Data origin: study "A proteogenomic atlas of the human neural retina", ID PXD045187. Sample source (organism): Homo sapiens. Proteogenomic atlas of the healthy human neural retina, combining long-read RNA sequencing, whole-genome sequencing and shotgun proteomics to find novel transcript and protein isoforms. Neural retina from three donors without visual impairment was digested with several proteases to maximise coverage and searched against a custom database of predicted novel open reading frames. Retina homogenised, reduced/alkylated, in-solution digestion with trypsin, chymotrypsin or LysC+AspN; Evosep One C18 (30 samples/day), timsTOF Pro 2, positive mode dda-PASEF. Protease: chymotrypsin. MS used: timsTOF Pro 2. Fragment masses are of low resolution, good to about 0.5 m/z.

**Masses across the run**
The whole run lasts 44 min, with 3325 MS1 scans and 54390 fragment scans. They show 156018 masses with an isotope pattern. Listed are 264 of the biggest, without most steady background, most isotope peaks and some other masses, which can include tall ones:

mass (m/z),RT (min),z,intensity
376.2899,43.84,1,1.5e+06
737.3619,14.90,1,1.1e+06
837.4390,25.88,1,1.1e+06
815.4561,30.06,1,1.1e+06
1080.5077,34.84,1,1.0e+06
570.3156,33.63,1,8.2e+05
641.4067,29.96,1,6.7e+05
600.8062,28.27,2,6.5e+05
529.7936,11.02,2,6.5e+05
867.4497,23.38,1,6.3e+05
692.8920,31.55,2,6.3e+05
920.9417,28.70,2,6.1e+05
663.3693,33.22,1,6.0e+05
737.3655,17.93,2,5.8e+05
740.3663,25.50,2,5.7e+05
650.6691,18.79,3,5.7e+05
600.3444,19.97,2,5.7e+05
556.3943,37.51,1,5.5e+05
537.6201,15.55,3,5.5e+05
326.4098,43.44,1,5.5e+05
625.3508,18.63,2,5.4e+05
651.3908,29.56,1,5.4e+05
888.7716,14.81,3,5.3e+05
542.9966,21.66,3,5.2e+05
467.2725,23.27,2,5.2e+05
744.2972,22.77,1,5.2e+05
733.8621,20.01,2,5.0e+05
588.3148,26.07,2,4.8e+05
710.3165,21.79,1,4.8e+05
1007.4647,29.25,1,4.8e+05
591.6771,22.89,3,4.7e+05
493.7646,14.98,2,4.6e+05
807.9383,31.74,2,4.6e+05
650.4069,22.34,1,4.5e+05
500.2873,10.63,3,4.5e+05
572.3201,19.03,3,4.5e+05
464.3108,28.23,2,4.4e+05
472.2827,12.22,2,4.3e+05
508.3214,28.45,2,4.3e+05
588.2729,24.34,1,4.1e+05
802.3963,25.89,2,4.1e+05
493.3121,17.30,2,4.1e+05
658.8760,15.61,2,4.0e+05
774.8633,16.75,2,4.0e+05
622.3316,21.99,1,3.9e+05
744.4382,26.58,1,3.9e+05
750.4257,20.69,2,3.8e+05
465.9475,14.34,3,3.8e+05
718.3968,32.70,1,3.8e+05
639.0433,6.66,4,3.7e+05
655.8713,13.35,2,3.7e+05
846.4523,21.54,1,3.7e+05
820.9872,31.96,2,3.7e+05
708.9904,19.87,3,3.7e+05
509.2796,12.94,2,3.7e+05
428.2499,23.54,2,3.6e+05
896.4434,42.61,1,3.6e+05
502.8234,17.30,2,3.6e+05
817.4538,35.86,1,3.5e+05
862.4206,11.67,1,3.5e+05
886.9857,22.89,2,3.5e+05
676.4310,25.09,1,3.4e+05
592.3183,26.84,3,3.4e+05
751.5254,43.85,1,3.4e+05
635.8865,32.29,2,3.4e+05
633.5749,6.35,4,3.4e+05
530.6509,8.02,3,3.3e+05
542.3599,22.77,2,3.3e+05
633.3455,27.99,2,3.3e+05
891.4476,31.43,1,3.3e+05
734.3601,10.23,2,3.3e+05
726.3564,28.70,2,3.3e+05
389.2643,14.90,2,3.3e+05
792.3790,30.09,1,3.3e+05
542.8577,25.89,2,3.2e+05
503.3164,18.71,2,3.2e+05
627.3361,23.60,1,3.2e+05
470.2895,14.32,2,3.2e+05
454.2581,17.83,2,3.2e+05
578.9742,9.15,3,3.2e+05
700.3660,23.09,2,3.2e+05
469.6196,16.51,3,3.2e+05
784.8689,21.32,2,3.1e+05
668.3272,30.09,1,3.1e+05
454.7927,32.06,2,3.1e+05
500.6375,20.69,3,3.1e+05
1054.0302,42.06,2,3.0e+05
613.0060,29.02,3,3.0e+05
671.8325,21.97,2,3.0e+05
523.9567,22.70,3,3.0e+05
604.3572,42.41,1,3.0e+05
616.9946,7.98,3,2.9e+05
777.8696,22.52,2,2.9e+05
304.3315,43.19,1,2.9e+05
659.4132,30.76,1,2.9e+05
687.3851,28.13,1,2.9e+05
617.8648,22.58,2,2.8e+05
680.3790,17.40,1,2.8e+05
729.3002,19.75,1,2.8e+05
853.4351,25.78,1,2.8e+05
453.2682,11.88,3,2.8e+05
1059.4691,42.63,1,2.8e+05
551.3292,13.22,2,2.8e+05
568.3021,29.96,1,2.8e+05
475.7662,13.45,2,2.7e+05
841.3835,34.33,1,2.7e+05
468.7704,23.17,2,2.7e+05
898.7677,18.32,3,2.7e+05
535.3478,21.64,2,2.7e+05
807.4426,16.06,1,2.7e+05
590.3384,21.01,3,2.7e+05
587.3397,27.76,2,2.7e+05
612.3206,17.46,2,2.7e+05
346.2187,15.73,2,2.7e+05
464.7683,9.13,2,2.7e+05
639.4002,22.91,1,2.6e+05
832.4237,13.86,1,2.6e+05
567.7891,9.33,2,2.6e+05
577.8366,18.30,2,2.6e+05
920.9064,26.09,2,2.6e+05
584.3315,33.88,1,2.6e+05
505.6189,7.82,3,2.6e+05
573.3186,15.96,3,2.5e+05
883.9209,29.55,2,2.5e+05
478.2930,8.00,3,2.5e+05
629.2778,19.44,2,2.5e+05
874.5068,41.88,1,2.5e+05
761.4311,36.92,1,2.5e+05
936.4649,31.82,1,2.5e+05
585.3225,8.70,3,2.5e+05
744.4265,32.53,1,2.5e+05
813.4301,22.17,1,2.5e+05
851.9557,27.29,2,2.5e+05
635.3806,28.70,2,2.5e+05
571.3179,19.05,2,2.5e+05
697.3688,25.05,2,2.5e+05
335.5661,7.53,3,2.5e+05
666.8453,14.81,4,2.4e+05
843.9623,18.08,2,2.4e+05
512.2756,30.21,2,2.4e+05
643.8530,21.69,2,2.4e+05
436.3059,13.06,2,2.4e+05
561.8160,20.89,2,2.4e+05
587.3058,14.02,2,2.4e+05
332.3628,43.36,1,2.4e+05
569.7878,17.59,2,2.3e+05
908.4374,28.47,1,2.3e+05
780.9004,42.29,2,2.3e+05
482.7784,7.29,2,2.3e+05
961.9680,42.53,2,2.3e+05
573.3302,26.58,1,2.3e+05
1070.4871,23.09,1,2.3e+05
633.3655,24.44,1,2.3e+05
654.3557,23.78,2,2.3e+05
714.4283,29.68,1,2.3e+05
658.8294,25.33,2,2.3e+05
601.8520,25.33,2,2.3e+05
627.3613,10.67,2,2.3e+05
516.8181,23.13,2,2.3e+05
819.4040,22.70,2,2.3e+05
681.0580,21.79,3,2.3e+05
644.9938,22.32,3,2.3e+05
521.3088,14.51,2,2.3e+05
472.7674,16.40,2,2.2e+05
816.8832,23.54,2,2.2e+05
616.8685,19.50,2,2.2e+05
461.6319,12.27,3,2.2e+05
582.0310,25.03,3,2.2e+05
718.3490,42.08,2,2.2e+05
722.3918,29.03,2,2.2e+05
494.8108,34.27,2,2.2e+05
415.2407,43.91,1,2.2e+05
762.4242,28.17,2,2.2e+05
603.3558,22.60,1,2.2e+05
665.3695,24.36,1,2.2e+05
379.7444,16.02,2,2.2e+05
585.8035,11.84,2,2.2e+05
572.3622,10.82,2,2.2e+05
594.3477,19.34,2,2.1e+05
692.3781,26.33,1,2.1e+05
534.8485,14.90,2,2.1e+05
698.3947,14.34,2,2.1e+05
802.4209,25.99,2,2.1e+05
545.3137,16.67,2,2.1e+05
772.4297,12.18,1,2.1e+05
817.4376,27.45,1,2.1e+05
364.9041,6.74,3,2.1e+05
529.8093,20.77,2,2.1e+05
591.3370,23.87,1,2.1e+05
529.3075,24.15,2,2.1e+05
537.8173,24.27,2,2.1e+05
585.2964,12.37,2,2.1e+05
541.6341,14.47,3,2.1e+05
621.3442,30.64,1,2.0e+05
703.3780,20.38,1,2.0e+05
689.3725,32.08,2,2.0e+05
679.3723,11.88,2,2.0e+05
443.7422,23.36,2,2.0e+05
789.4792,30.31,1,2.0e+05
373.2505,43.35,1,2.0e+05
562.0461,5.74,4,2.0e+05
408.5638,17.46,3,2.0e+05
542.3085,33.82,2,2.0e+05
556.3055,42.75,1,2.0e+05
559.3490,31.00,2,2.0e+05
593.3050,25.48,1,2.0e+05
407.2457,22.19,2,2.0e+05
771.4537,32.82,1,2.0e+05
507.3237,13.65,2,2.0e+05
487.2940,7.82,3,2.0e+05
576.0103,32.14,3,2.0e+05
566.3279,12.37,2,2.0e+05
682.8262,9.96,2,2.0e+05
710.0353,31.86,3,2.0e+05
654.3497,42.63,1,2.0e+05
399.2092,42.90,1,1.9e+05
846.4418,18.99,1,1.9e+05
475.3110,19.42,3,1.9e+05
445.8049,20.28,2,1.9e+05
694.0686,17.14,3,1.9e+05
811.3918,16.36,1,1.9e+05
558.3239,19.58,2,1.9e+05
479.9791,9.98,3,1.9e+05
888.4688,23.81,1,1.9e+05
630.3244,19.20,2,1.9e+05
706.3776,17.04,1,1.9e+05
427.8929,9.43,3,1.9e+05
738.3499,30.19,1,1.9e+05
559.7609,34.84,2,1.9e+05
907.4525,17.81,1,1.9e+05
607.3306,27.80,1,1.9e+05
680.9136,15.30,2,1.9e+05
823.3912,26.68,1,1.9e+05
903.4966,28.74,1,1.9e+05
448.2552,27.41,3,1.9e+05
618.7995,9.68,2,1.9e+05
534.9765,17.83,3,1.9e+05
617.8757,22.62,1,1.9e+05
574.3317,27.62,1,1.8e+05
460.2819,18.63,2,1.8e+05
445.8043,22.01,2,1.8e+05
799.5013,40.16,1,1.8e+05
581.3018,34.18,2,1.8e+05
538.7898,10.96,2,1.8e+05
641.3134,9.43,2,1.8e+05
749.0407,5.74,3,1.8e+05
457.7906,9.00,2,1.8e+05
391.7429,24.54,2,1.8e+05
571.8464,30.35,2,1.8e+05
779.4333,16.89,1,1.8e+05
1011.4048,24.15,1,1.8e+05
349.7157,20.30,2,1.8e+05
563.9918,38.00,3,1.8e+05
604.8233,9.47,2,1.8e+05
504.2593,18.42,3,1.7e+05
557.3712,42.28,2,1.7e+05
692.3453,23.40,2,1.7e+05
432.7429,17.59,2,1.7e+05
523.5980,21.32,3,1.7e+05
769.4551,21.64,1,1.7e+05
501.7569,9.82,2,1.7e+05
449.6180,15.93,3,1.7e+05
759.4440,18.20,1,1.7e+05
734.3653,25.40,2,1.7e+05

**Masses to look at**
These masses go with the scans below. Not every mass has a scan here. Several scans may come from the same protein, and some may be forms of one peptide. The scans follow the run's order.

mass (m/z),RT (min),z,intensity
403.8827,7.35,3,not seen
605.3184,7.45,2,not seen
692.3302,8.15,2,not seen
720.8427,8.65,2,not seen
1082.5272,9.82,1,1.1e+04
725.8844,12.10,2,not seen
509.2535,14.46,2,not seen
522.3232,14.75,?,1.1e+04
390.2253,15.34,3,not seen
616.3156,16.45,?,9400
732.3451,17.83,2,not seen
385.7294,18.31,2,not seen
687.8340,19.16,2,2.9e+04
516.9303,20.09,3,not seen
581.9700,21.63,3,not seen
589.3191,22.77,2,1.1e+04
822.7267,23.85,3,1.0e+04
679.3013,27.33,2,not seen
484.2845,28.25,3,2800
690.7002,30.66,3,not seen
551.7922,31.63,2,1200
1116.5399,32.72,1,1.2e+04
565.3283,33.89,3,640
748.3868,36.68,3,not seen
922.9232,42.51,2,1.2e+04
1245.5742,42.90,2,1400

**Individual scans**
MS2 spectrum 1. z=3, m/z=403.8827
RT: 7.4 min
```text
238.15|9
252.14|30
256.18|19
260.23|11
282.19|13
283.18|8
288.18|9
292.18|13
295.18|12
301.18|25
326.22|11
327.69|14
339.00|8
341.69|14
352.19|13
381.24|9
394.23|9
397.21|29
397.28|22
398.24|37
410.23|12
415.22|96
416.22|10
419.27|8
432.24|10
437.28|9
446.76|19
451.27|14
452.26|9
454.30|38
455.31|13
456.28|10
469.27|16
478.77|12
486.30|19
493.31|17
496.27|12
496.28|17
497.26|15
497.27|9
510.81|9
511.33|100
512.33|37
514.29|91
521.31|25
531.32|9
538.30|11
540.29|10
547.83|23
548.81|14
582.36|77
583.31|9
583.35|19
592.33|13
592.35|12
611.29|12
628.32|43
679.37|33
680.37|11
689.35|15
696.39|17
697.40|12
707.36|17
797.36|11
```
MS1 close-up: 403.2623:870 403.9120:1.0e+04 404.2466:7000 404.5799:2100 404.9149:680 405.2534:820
Suggested sequence: DGKNVNAGGHKL
P(correct): 0.99
Marked peaks: 260.23 (y2+), 301.18 (b3+), 397.28 (y3+), 415.22 (b4+), 416.22 (b4+ isotope), 437.28 (y4-NH3+), 454.30 (y4+), 493.31 (y5-H2O+), 496.28 (b5-H2O+), 511.33 (y5+), 512.33 (y5+ isotope), 514.29 (b5+), 547.83 (y11++), 582.36 (y6+), 583.31 (y6+ isotope), 628.32 (b6+), 696.39 (y7+)

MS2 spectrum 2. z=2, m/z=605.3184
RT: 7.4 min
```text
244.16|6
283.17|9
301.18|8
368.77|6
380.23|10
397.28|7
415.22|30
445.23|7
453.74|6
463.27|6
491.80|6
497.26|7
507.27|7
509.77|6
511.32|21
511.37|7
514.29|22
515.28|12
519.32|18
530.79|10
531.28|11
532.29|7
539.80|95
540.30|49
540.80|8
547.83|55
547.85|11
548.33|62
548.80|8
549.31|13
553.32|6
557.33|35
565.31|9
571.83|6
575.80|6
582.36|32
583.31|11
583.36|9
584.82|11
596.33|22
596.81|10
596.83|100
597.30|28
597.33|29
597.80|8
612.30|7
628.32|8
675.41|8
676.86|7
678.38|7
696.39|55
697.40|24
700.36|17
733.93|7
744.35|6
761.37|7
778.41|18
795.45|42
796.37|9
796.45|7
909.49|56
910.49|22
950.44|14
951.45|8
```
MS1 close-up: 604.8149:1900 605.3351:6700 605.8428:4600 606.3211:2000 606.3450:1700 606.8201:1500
The same neutral mass as scan 1, at another charge and at about the same time. The peaks in common include scan 1's b3+, b4+, b5+, b6+, y5+, y6+, y7+ and y11++.
Suggested sequence: DGKNVNAGGHKL
P(correct): 0.99
Marked peaks: 283.17 (b3-H2O+), 301.18 (b3+), 380.23 (y3-NH3+), 415.22 (b4+), 497.26 (b5-NH3+), 511.32 (y5+), 514.29 (b5+), 519.32 (y10++), 539.80 (b11++), 547.83 (y11++), 565.31 (y6-NH3+), 582.36 (y6+), 583.31 (y6+ isotope), 596.33 (precursor-H2O++), 628.32 (b6+), 678.38 (y7-H2O+), 696.39 (y7+), 697.40 (y7+ isotope), 778.41 (y8-NH3+), 795.45 (y8+), 909.49 (y9+), 910.49 (y9+ isotope), 950.44 (b10+), 951.45 (b10+ isotope)

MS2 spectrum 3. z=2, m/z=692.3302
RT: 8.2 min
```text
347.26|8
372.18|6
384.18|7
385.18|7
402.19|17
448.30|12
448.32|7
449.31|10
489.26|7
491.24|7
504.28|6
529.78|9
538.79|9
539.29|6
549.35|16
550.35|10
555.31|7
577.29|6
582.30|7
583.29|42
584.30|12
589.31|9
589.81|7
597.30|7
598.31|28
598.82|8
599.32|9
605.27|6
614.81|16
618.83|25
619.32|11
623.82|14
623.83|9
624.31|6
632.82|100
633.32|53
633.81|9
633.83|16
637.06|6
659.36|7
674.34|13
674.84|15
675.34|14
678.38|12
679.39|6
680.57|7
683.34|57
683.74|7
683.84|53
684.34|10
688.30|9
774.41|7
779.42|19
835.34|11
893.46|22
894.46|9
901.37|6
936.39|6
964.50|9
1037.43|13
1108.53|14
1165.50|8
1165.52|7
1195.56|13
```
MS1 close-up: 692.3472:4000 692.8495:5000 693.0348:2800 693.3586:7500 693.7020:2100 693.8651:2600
Suggested sequence: TSSGSANTETTKVT
P(correct): 0.99
Marked peaks: 347.26 (y3+), 402.19 (b5-H2O+), 448.30 (y4+), 491.24 (b6+), 549.35 (y5+), 577.29 (a7+), 583.29 (b12++), 598.31 (y12++), 605.27 (b7+), 632.82 (b13++ or y13-H2O++), 678.38 (y6+), 679.39 (y6+ isotope), 683.34 (precursor-H2O++), 688.30 (b8-H2O+), 779.42 (y7+), 835.34 (b9+), 893.46 (y8+), 894.46 (y8+ isotope), 936.39 (b10+), 964.50 (y9+), 1037.43 (b11+), 1108.53 (y11+), 1165.50 (b12+), 1195.56 (y12+)

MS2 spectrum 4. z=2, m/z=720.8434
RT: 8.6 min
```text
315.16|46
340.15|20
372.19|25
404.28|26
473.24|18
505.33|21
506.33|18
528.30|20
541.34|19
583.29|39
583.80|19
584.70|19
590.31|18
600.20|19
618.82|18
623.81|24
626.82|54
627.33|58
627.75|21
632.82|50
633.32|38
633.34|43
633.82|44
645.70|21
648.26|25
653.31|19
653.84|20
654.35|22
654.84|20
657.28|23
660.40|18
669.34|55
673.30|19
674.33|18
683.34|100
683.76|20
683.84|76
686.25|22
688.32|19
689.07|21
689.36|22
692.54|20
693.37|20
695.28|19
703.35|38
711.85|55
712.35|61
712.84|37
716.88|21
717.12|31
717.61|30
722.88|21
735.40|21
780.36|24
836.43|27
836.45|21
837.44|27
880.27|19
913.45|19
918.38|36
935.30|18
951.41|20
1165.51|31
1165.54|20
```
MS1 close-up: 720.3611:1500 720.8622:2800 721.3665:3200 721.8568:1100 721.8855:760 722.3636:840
Compared with scan 3, the neutral mass is about 57.03 Da heavier. Moved by the same mass: scan 3's y3+ to 404.28 (y4+ here), y4+ to 505.33 (y5+ here), y6+ to 735.40 (y7+ here), y7+ to 836.43 (y8+ here), y11+ to 1165.51 (y12+ here).
Suggested sequence: TSSGSANTETTKVTG
P(correct): 0.99
Marked peaks: 315.16 (b4-H2O+), 404.28 (y4+), 473.24 (b6-H2O+), 505.33 (y5+), 583.29 (y12++ or b12++), 626.82 (y13++), 632.82 (b13++), 683.34 (b14++), 688.32 (b8-H2O+), 689.36 (b8-NH3+), 711.85 (precursor-H2O++), 735.40 (y7+), 836.43 (y8+), 918.38 (b10-H2O+), 1165.51 (y12+)

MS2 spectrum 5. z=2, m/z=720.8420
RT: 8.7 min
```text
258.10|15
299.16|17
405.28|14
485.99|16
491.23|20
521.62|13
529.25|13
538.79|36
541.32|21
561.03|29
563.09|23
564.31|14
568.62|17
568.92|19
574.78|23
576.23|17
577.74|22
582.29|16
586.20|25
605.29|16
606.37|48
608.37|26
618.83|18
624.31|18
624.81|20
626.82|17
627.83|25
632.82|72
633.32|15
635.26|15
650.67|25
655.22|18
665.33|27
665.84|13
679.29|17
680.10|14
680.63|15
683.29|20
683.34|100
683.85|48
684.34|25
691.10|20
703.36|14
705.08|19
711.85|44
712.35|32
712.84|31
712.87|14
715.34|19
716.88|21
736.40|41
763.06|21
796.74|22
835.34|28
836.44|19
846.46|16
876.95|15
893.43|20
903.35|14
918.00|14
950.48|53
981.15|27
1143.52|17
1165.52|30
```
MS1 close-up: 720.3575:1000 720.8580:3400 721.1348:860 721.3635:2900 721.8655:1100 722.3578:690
Same precursor as scan 4 and at about the same time. Recurring here: that scan's b13++, b14++, y8+ and y13++.
Suggested sequence: TSSGSANTETTKVTG
P(correct): 0.99
Marked peaks: 258.10 (b3-H2O+ or y3-H2O+), 491.23 (b6+), 605.29 (b7+), 606.37 (y6+), 626.82 (y13++), 632.82 (b13++), 683.34 (b14++), 711.85 (precursor-H2O++), 835.34 (b9+), 836.44 (y8+), 950.48 (y9+), 1165.52 (b12+ or y12+)

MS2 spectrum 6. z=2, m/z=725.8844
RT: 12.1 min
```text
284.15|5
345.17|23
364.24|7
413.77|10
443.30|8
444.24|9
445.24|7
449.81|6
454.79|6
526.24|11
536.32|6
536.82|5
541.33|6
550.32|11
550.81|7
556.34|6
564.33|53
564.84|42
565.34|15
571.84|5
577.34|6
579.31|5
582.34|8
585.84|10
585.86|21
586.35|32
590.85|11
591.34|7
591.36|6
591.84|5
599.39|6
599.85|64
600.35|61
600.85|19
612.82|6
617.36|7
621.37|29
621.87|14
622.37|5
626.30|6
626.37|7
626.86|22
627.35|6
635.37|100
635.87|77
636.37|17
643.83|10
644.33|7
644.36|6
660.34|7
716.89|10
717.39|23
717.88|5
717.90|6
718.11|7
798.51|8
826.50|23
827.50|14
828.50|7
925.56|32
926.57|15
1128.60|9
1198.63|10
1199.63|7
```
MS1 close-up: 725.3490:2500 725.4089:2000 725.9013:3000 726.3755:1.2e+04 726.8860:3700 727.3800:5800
Suggested sequence: VRKNTQVVSDAAY
P(correct): 0.99
Marked peaks: 413.77 (b7++), 526.24 (y5+), 564.33 (b10++), 582.34 (b5-NH3+), 599.39 (b5+), 599.85 (b11++), 635.37 (b12++), 716.89 (precursor-H2O++), 798.51 (a7+), 826.50 (b7+), 827.50 (b7+ isotope), 925.56 (b8+), 926.57 (b8+ isotope), 1198.63 (b11+), 1199.63 (b11+ isotope)

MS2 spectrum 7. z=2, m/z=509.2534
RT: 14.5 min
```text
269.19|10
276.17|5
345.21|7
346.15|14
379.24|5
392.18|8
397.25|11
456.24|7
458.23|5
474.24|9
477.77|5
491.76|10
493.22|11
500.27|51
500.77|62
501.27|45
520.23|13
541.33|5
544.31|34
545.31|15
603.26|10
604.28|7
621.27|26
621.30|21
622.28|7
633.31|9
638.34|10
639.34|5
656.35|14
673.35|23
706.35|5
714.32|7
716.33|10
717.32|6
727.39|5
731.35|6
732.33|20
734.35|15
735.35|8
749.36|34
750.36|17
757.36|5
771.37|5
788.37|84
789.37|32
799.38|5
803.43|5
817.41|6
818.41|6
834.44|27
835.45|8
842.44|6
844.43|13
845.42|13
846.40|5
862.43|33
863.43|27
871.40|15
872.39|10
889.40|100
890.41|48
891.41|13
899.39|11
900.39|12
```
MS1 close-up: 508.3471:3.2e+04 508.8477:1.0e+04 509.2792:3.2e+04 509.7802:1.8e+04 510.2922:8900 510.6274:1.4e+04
Suggested sequence: KTDEFQLH
P(correct): 0.99
Marked peaks: 269.19 (y2+), 345.21 (b3+), 379.24 (y3-H2O+), 397.25 (y3+), 456.24 (b4-H2O+), 474.24 (b4+), 500.27 (precursor-H2O++), 544.31 (y4+), 545.31 (y4+ isotope), 603.26 (b5-H2O+), 621.27 (b5+), 656.35 (y5-NH3+), 673.35 (y5+), 731.35 (b6-H2O+), 732.33 (b6-NH3+), 749.36 (b6+), 750.36 (b6+ isotope), 771.37 (y6-NH3+), 788.37 (y6+), 789.37 (y6+ isotope), 834.44 (a7+), 844.43 (b7-H2O+), 845.42 (b7-NH3+), 846.40 (b7-NH3+ isotope), 862.43 (b7+), 871.40 (y7-H2O+), 889.40 (y7+), 890.41 (y7+ isotope)

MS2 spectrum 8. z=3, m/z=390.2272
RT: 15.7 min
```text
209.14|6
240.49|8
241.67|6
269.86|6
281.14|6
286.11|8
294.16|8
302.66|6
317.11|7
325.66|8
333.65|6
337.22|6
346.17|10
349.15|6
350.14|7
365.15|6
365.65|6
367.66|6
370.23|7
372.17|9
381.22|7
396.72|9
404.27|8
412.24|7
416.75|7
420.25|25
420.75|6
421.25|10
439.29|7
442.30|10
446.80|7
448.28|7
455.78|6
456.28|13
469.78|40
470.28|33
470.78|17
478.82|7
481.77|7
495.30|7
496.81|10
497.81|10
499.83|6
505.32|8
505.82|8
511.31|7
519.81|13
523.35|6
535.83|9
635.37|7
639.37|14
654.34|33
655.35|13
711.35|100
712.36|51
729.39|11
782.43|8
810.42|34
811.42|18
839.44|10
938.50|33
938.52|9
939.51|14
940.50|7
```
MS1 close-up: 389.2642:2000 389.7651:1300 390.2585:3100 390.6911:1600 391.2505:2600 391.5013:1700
Suggested sequence: DIAGPSIRGALV
P(correct): 0.75
Marked peaks: 396.72 (b8-H2O++), 469.78 (b10++), 654.34 (b7+), 655.35 (b7+ isotope), 810.42 (b8+), 811.42 (b8+ isotope), 938.50 (b10+)

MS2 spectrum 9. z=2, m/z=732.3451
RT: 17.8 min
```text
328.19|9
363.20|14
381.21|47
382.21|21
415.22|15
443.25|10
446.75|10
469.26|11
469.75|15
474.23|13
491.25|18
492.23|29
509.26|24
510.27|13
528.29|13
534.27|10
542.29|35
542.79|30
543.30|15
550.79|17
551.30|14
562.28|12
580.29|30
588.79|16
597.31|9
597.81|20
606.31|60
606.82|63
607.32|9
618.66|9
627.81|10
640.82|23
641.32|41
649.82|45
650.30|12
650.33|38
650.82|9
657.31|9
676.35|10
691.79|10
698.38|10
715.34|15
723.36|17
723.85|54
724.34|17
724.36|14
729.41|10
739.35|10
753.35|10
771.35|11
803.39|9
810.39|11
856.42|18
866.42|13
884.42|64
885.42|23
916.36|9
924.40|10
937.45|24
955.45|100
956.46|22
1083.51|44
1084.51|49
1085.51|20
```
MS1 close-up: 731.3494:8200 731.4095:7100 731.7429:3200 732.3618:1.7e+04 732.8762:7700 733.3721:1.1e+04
Suggested sequence: EQQRDNLAQQSF
P(correct): 0.99
Marked peaks: 363.20 (y3-H2O+), 381.21 (y3+), 491.25 (y4-H2O+), 492.23 (y4-NH3+), 509.26 (y4+), 542.29 (b4+), 562.28 (y5-H2O+), 580.29 (y5+), 606.31 (b10++), 649.82 (b11++), 657.31 (b5+), 676.35 (y6-NH3+), 723.36 (precursor-H2O++), 753.35 (b6-H2O+), 771.35 (b6+), 866.42 (b7-H2O+), 884.42 (b7+), 885.42 (b7+ isotope), 937.45 (b8-H2O+), 955.45 (b8+), 956.46 (b8+ isotope), 1083.51 (b9+)

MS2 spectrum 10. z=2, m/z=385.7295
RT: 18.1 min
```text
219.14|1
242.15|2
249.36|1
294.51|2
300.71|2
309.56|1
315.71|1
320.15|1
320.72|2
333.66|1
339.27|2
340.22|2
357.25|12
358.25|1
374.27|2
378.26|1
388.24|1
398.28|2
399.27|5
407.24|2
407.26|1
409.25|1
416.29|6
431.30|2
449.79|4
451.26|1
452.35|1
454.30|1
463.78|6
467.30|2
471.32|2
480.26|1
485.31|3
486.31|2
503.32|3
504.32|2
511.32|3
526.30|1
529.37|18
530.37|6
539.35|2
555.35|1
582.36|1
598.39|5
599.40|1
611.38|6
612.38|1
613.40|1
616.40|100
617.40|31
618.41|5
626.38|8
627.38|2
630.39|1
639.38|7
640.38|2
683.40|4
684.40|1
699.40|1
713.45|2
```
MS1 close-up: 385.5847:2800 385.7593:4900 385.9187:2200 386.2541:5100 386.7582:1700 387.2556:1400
Suggested sequence: GPSIRGAL
P(correct): 0.99
Marked peaks: 357.25 (y7++), 399.27 (y4-NH3+), 416.29 (y4+), 511.32 (b5+), 529.37 (y5+), 530.37 (y5+ isotope), 598.39 (y6-H2O+), 611.38 (a7+), 616.40 (y6+), 617.40 (y6+ isotope), 639.38 (b7+), 640.38 (b7+ isotope)

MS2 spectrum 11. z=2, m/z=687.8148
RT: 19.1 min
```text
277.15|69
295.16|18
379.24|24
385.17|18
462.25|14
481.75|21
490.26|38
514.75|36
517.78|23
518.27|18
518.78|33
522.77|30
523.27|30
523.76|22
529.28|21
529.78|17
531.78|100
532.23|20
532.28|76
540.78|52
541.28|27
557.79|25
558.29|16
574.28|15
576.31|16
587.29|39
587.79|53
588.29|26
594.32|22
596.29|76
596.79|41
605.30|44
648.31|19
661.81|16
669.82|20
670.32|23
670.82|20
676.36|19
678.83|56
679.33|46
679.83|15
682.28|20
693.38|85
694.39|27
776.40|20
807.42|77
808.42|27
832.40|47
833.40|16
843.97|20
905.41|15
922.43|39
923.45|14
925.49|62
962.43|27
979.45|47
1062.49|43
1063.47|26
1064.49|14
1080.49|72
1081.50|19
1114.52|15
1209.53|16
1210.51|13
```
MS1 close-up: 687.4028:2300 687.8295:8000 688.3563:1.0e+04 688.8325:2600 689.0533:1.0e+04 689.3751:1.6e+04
Suggested sequence: QLHTNVNDGTEF
P(correct): 0.99
Marked peaks: 295.16 (y2+), 379.24 (b3+), 462.25 (b4-H2O+), 490.26 (b9++), 540.78 (b10++), 576.31 (b5-H2O+), 594.32 (b5+), 605.30 (b11++), 676.36 (b6-NH3+), 678.83 (precursor-H2O++), 682.28 (y6+), 693.38 (b6+), 694.39 (b6+ isotope), 807.42 (b7+), 808.42 (b7+ isotope), 905.41 (b8-NH3+), 922.43 (b8+), 923.45 (b8+ isotope), 962.43 (b9-NH3+), 979.45 (b9+), 1062.49 (b10-H2O+), 1080.49 (b10+), 1081.50 (b10+ isotope), 1209.53 (b11+), 1210.51 (b11+ isotope)

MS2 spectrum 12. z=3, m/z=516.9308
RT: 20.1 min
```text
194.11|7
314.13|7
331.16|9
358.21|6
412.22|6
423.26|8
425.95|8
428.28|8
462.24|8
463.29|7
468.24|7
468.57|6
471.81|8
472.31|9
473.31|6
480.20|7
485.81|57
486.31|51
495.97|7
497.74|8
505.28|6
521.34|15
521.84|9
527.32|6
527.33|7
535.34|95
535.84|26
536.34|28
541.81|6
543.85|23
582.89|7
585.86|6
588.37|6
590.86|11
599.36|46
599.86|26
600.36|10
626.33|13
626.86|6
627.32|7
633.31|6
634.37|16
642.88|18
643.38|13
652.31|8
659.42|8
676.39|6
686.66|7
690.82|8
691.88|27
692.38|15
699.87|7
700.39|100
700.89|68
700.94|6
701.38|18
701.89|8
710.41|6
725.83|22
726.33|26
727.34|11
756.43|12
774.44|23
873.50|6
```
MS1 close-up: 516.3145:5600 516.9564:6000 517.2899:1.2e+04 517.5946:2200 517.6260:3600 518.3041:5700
Suggested sequence: IGRKFGDPVVQSDM
P(correct): 0.99
Marked peaks: 462.24 (y4-H2O+), 480.20 (y4+), 485.81 (b9++), 535.34 (b10++), 599.36 (b11++), 642.88 (b12++), 659.42 (b6+), 700.39 (b13++), 756.43 (b7-H2O+), 774.44 (b7+)

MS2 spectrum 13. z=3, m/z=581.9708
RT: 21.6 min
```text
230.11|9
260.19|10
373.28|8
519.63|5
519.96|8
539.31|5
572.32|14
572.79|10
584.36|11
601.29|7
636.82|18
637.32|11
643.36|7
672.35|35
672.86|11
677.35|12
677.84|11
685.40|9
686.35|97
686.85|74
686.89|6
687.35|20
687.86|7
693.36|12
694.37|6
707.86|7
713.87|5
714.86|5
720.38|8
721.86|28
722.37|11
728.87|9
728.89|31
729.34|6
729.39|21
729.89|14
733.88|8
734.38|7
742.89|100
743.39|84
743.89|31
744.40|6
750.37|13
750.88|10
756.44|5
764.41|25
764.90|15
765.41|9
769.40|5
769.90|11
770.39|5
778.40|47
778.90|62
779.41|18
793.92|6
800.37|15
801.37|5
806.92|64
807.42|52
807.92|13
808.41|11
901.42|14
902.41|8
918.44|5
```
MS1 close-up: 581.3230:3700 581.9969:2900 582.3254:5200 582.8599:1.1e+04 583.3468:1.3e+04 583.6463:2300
Suggested sequence: NDSQRQATKDAGVIAGL
P(correct): 0.99
Marked peaks: 230.11 (b2+), 260.19 (y3+), 373.28 (y4+), 572.32 (y12++), 601.29 (b5+), 636.82 (b12++), 677.35 (b13-H2O++), 686.35 (b13++), 729.39 (b6+), 733.88 (b14-H2O++), 742.89 (b14++), 769.40 (b15-H2O++), 778.40 (b15++), 800.37 (b7+), 801.37 (b7+ isotope), 806.92 (b16++), 901.42 (b8+), 902.41 (b8+ isotope)

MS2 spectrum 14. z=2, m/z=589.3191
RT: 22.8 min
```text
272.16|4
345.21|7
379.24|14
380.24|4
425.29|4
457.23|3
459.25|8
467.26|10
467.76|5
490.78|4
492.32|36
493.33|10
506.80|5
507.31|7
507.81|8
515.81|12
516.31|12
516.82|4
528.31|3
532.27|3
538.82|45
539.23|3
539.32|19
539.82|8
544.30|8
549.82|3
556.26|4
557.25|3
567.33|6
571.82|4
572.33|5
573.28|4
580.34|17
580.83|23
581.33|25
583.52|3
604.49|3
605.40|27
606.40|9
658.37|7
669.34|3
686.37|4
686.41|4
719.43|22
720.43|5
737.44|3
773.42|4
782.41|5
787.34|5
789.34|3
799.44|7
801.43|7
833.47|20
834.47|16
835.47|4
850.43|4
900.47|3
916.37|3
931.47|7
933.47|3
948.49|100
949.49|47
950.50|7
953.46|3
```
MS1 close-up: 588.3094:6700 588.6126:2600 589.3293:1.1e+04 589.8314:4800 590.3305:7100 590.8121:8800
Suggested sequence: TKDNNLLGRF
P(correct): 0.99
Marked peaks: 345.21 (b3+), 379.24 (y3+), 380.24 (y3+ isotope), 459.25 (b4+), 492.32 (y4+), 493.33 (y4+ isotope), 538.82 (y9++), 556.26 (b5-NH3+), 573.28 (b5+), 580.34 (precursor-H2O++), 605.40 (y5+), 606.40 (y5+ isotope), 658.37 (a6+), 669.34 (b6-NH3+), 686.41 (b6+), 719.43 (y6+), 720.43 (y6+ isotope), 782.41 (b7-NH3+), 799.44 (b7+), 833.47 (y7+), 931.47 (y8-NH3+), 948.49 (y8+), 949.49 (y8+ isotope)

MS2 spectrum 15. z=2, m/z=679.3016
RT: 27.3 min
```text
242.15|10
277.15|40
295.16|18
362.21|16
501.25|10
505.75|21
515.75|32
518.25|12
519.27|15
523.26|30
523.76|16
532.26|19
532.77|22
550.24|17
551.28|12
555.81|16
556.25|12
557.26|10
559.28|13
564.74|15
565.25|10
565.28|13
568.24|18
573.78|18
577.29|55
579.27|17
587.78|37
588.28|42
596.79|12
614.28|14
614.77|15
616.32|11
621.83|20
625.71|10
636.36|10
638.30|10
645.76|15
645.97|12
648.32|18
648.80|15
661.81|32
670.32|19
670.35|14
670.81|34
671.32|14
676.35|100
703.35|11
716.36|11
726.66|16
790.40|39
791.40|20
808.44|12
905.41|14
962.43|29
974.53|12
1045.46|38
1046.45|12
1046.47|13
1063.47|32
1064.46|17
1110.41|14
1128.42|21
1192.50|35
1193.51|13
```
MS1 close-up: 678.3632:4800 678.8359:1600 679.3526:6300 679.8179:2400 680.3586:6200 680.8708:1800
Against scan 11, this peptide measures about 17.03 Da lighter. Recurring here: scan 11's y2+. Shifted by that mass: that scan's b3+ to 362.21, b5+ to 577.29, b6+ to 676.35, b7+ to 790.40, b8+ to 905.41.
Suggested sequence: (-17.03)-QLHTNVNDGTEF
P(correct): 0.99
Marked peaks: 277.15 (y2-H2O+), 295.16 (y2+), 362.21 (b3+), 550.24 (y5-H2O+), 559.28 (b5-H2O+), 568.24 (y5+), 577.29 (b5+), 648.32 (a6+), 670.32 (precursor-H2O++), 676.35 (b6+), 790.40 (b7+), 791.40 (b7+ isotope), 905.41 (b8+), 962.43 (b9+), 1045.46 (b10-H2O+), 1063.47 (b10+), 1064.46 (b10+ isotope), 1192.50 (b11+), 1193.51 (b11+ isotope)

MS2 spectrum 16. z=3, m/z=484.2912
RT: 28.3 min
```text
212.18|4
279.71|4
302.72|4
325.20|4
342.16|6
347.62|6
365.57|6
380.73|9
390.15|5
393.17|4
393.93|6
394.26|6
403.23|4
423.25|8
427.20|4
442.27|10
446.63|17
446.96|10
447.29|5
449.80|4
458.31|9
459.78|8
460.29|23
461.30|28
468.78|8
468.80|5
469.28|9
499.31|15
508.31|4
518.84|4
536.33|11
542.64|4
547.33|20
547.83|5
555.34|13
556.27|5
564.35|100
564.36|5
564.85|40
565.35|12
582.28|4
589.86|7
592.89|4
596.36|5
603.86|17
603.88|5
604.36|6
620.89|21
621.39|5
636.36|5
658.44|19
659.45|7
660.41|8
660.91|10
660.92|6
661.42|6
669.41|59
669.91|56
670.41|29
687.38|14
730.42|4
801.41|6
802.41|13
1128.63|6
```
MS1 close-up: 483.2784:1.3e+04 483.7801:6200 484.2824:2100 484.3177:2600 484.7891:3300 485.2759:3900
Suggested sequence: IPLPDEKSRVAIL
P(correct): 0.99
Marked peaks: 393.93 (y7++), 446.63 (y12+++), 458.31 (y8++), 518.84 (b9++), 536.33 (b5+), 555.34 (y10-H2O++), 564.35 (y10++), 603.86 (b11++), 620.89 (y11++), 658.44 (y6+), 659.45 (y6+ isotope), 660.41 (b12++ or y12-H2O++), 669.41 (y12++)

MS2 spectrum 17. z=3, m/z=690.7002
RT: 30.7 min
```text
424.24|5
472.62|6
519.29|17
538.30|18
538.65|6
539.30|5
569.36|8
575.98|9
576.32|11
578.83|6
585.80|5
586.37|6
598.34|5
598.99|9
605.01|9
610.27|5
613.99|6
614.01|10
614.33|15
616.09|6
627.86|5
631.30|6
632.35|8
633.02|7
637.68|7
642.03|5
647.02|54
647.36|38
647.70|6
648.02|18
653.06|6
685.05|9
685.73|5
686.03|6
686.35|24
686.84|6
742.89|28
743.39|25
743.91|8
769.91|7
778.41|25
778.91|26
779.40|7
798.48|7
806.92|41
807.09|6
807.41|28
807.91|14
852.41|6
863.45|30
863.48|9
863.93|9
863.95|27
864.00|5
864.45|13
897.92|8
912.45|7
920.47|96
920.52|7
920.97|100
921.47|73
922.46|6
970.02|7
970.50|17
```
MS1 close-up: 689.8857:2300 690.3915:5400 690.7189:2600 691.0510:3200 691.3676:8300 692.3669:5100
Against scan 13, this peptide measures about 326.19 Da heavier. The peaks in common include scan 13's b13++, b14++, b15++ and b16++. Shifted by that mass: that scan's y3+ to 586.37 (y6+ here).
Suggested sequence: NDSQRQATKDAGVIAGLNVL
P(correct): 0.98
Marked peaks: 569.36 (y6-NH3+), 576.32 (b17+++ or y12-H2O++), 586.37 (y6+), 647.36 (b19+++), 685.05 (precursor-H2O+++), 686.35 (b13++), 742.89 (b14++), 778.41 (b15++), 798.48 (y8+), 806.92 (b16++), 863.45 (b17++), 920.47 (b18++)

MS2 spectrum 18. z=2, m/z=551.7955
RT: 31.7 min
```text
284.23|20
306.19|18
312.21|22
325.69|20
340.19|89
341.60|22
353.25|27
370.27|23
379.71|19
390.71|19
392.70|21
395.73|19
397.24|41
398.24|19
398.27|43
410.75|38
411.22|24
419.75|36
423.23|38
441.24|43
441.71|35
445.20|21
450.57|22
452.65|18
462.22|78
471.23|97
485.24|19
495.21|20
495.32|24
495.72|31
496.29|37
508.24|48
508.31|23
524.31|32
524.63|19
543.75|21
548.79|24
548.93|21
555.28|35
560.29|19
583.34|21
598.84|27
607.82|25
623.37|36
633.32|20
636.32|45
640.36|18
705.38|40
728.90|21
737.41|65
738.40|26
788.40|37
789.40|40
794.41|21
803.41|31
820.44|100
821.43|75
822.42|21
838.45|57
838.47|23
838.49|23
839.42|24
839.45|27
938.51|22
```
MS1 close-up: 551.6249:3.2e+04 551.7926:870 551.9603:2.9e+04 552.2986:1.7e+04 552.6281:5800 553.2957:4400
Suggested sequence: VALNPQNTVF
P(correct): 0.99
Marked peaks: 284.23 (b3+), 370.27 (a4+), 398.27 (b4+), 495.32 (b5+), 623.37 (b6+), 705.38 (y6+), 737.41 (b7+), 738.40 (b7+ isotope), 820.44 (b8-H2O+), 838.45 (b8+)

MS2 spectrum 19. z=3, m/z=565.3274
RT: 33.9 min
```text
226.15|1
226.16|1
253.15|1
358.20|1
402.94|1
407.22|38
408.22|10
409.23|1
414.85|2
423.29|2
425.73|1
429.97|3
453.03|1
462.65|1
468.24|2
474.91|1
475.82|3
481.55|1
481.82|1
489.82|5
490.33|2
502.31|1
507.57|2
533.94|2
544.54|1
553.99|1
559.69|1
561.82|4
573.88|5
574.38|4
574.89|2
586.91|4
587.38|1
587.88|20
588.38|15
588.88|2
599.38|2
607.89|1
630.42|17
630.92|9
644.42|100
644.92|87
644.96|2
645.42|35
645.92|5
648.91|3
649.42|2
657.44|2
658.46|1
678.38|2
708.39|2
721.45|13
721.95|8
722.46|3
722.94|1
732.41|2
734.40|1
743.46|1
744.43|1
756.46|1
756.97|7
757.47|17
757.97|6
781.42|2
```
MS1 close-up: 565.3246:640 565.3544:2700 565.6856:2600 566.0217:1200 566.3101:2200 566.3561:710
Suggested sequence: DRRPGIIVAPVLPGAY
P(correct): 0.90
Marked peaks: 407.22 (y4+), 408.22 (y4+ isotope), 489.82 (b9++), 587.88 (b11++), 644.42 (b12++), 721.45 (b14++), 756.97 (b15++)

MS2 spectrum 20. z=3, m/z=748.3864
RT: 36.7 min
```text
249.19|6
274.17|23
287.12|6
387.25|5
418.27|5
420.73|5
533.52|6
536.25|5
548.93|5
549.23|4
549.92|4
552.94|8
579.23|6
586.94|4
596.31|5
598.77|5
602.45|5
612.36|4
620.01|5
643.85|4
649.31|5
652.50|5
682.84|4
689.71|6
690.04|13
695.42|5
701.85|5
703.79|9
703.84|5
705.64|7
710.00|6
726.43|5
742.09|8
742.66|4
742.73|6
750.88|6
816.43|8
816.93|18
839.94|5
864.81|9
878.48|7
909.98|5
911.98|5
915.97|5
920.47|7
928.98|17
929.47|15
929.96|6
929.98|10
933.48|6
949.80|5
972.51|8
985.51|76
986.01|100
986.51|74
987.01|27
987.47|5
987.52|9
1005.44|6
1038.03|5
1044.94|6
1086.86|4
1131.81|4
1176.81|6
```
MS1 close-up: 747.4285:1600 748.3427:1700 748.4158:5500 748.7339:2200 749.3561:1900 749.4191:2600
Suggested sequence: DTKNKDGVLVDEFGLPQIPAS
P(correct): 0.90
Marked peaks: 274.17 (y3+), 387.25 (y4+), 612.36 (y6+), 690.04 (b19+++), 816.43 (b15++), 864.81 (b16++), 928.98 (b17++), 929.47 (y9+), 986.01 (b18++)

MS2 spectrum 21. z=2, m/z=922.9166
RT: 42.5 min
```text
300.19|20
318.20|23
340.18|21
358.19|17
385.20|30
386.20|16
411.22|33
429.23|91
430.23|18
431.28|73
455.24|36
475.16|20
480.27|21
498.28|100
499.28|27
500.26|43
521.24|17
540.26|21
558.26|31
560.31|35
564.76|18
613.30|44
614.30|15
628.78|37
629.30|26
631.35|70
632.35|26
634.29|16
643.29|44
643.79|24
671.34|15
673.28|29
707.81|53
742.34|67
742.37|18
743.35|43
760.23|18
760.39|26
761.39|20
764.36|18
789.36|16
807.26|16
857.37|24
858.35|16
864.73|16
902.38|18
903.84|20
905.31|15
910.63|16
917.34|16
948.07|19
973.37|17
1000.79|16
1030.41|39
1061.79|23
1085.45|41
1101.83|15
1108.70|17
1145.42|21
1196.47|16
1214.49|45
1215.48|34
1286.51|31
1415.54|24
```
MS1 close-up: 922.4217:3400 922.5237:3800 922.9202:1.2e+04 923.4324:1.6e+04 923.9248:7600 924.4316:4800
Suggested sequence: GTPELDEDDLEAELDAL
P(correct): 0.99
Marked peaks: 300.19 (y3-H2O+), 318.20 (y3+), 385.20 (b4+), 431.28 (y4+), 480.27 (b5-H2O+), 498.28 (b5+), 499.28 (b5+ isotope), 560.31 (y5+), 613.30 (b6+), 614.30 (b6+ isotope), 631.35 (y6+), 632.35 (y6+ isotope), 742.34 (b7+), 760.39 (y7+), 857.37 (b8+), 858.35 (b8+ isotope), 1085.45 (b10+), 1196.47 (b11-H2O+), 1214.49 (b11+), 1215.48 (b11+ isotope)

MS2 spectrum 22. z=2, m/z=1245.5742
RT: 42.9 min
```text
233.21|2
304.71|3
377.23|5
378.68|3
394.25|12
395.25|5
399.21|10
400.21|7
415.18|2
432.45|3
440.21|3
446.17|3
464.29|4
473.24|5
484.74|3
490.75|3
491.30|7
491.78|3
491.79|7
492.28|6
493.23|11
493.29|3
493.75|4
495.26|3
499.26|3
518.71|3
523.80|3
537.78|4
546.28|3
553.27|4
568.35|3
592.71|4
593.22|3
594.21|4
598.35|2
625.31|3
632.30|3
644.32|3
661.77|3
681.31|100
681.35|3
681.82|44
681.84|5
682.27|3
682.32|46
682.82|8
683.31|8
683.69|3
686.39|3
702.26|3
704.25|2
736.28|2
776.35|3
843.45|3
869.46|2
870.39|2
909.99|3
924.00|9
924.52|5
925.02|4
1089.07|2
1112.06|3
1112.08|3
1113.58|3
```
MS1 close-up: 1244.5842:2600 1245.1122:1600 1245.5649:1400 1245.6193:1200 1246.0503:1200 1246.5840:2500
Suggested sequence: no peptide assigned

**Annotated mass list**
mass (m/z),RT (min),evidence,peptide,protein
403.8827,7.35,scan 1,DGKNVNAGGHKL,VDAC1
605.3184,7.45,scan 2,DGKNVNAGGHKL,VDAC1
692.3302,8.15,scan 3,TSSGSANTETTKVT,VDAC1
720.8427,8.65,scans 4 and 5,TSSGSANTETTKVTG,VDAC1
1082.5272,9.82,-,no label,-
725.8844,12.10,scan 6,VRKNTQVVSDAAY,NEBL (or a close relative)
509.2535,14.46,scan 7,KTDEFQLH,VDAC1
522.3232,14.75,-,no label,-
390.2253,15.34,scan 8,DIAGPSIRGALV (uncertain),"VDAC1, if the peptide is right"
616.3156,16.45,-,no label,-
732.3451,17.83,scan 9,EQQRDNLAQQSF,CHMP5
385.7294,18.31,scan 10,GPSIRGAL,VDAC1
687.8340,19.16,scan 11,QLHTNVNDGTEF,VDAC1 (or a close relative)
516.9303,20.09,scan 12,IGRKFGDPVVQSDM,HSPA1A
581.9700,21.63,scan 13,NDSQRQATKDAGVIAGL,HSPA1A (or a close relative)
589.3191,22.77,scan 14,TKDNNLLGRF,HSPA1A (or a close relative)
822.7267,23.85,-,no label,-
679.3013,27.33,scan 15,(-17.03)-QLHTNVNDGTEF,VDAC1 (or a close relative)
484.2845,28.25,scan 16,IPLPDEKSRVAIL,VCP
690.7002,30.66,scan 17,NDSQRQATKDAGVIAGLNVL,HSPA1A (or a close relative)
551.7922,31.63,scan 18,VALNPQNTVF,HSPA1A
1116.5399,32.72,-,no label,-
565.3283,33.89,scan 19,DRRPGIIVAPVLPGAY,NEBL
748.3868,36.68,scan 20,DTKNKDGVLVDEFGLPQIPAS,CHMP5
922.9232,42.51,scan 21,GTPELDEDDLEAELDAL,CHMP5
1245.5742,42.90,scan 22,no label,-

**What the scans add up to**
- Scans 1, 2, 3, 4, 5, 7, 10, 11 and 15: 6 peptides of Non-selective voltage-gated ion channel VDAC1 (VDAC1, P21796). These scans cover residues 42-56, 135-142, 174-190 and 264-275 of its 283 residues. 1 of the peptides could also come from a close relative. Scan 8 may belong here too.
- Scans 6 and 19: 2 peptides of Isoform 2 of Nebulette (NEBL, O76041-2). These scans cover residues 146-158 and 169-184 of its 270 residues. 1 of the peptides could also come from a close relative.
- Scans 9, 20 and 21: 3 peptides of Charged multivesicular body protein 5 (CHMP5, Q9NZZ3). These scans cover residues 76-87, 154-170 and 199-219 of its 219 residues.
- Scans 12, 13, 14, 17 and 18: 5 peptides of Heat shock 70 kDa protein 1A (HSPA1A, P0DMV8). These scans cover residues 59-68, 74-87, 151-170 and 450-459 of its 641 residues. 3 of the peptides could also come from a close relative.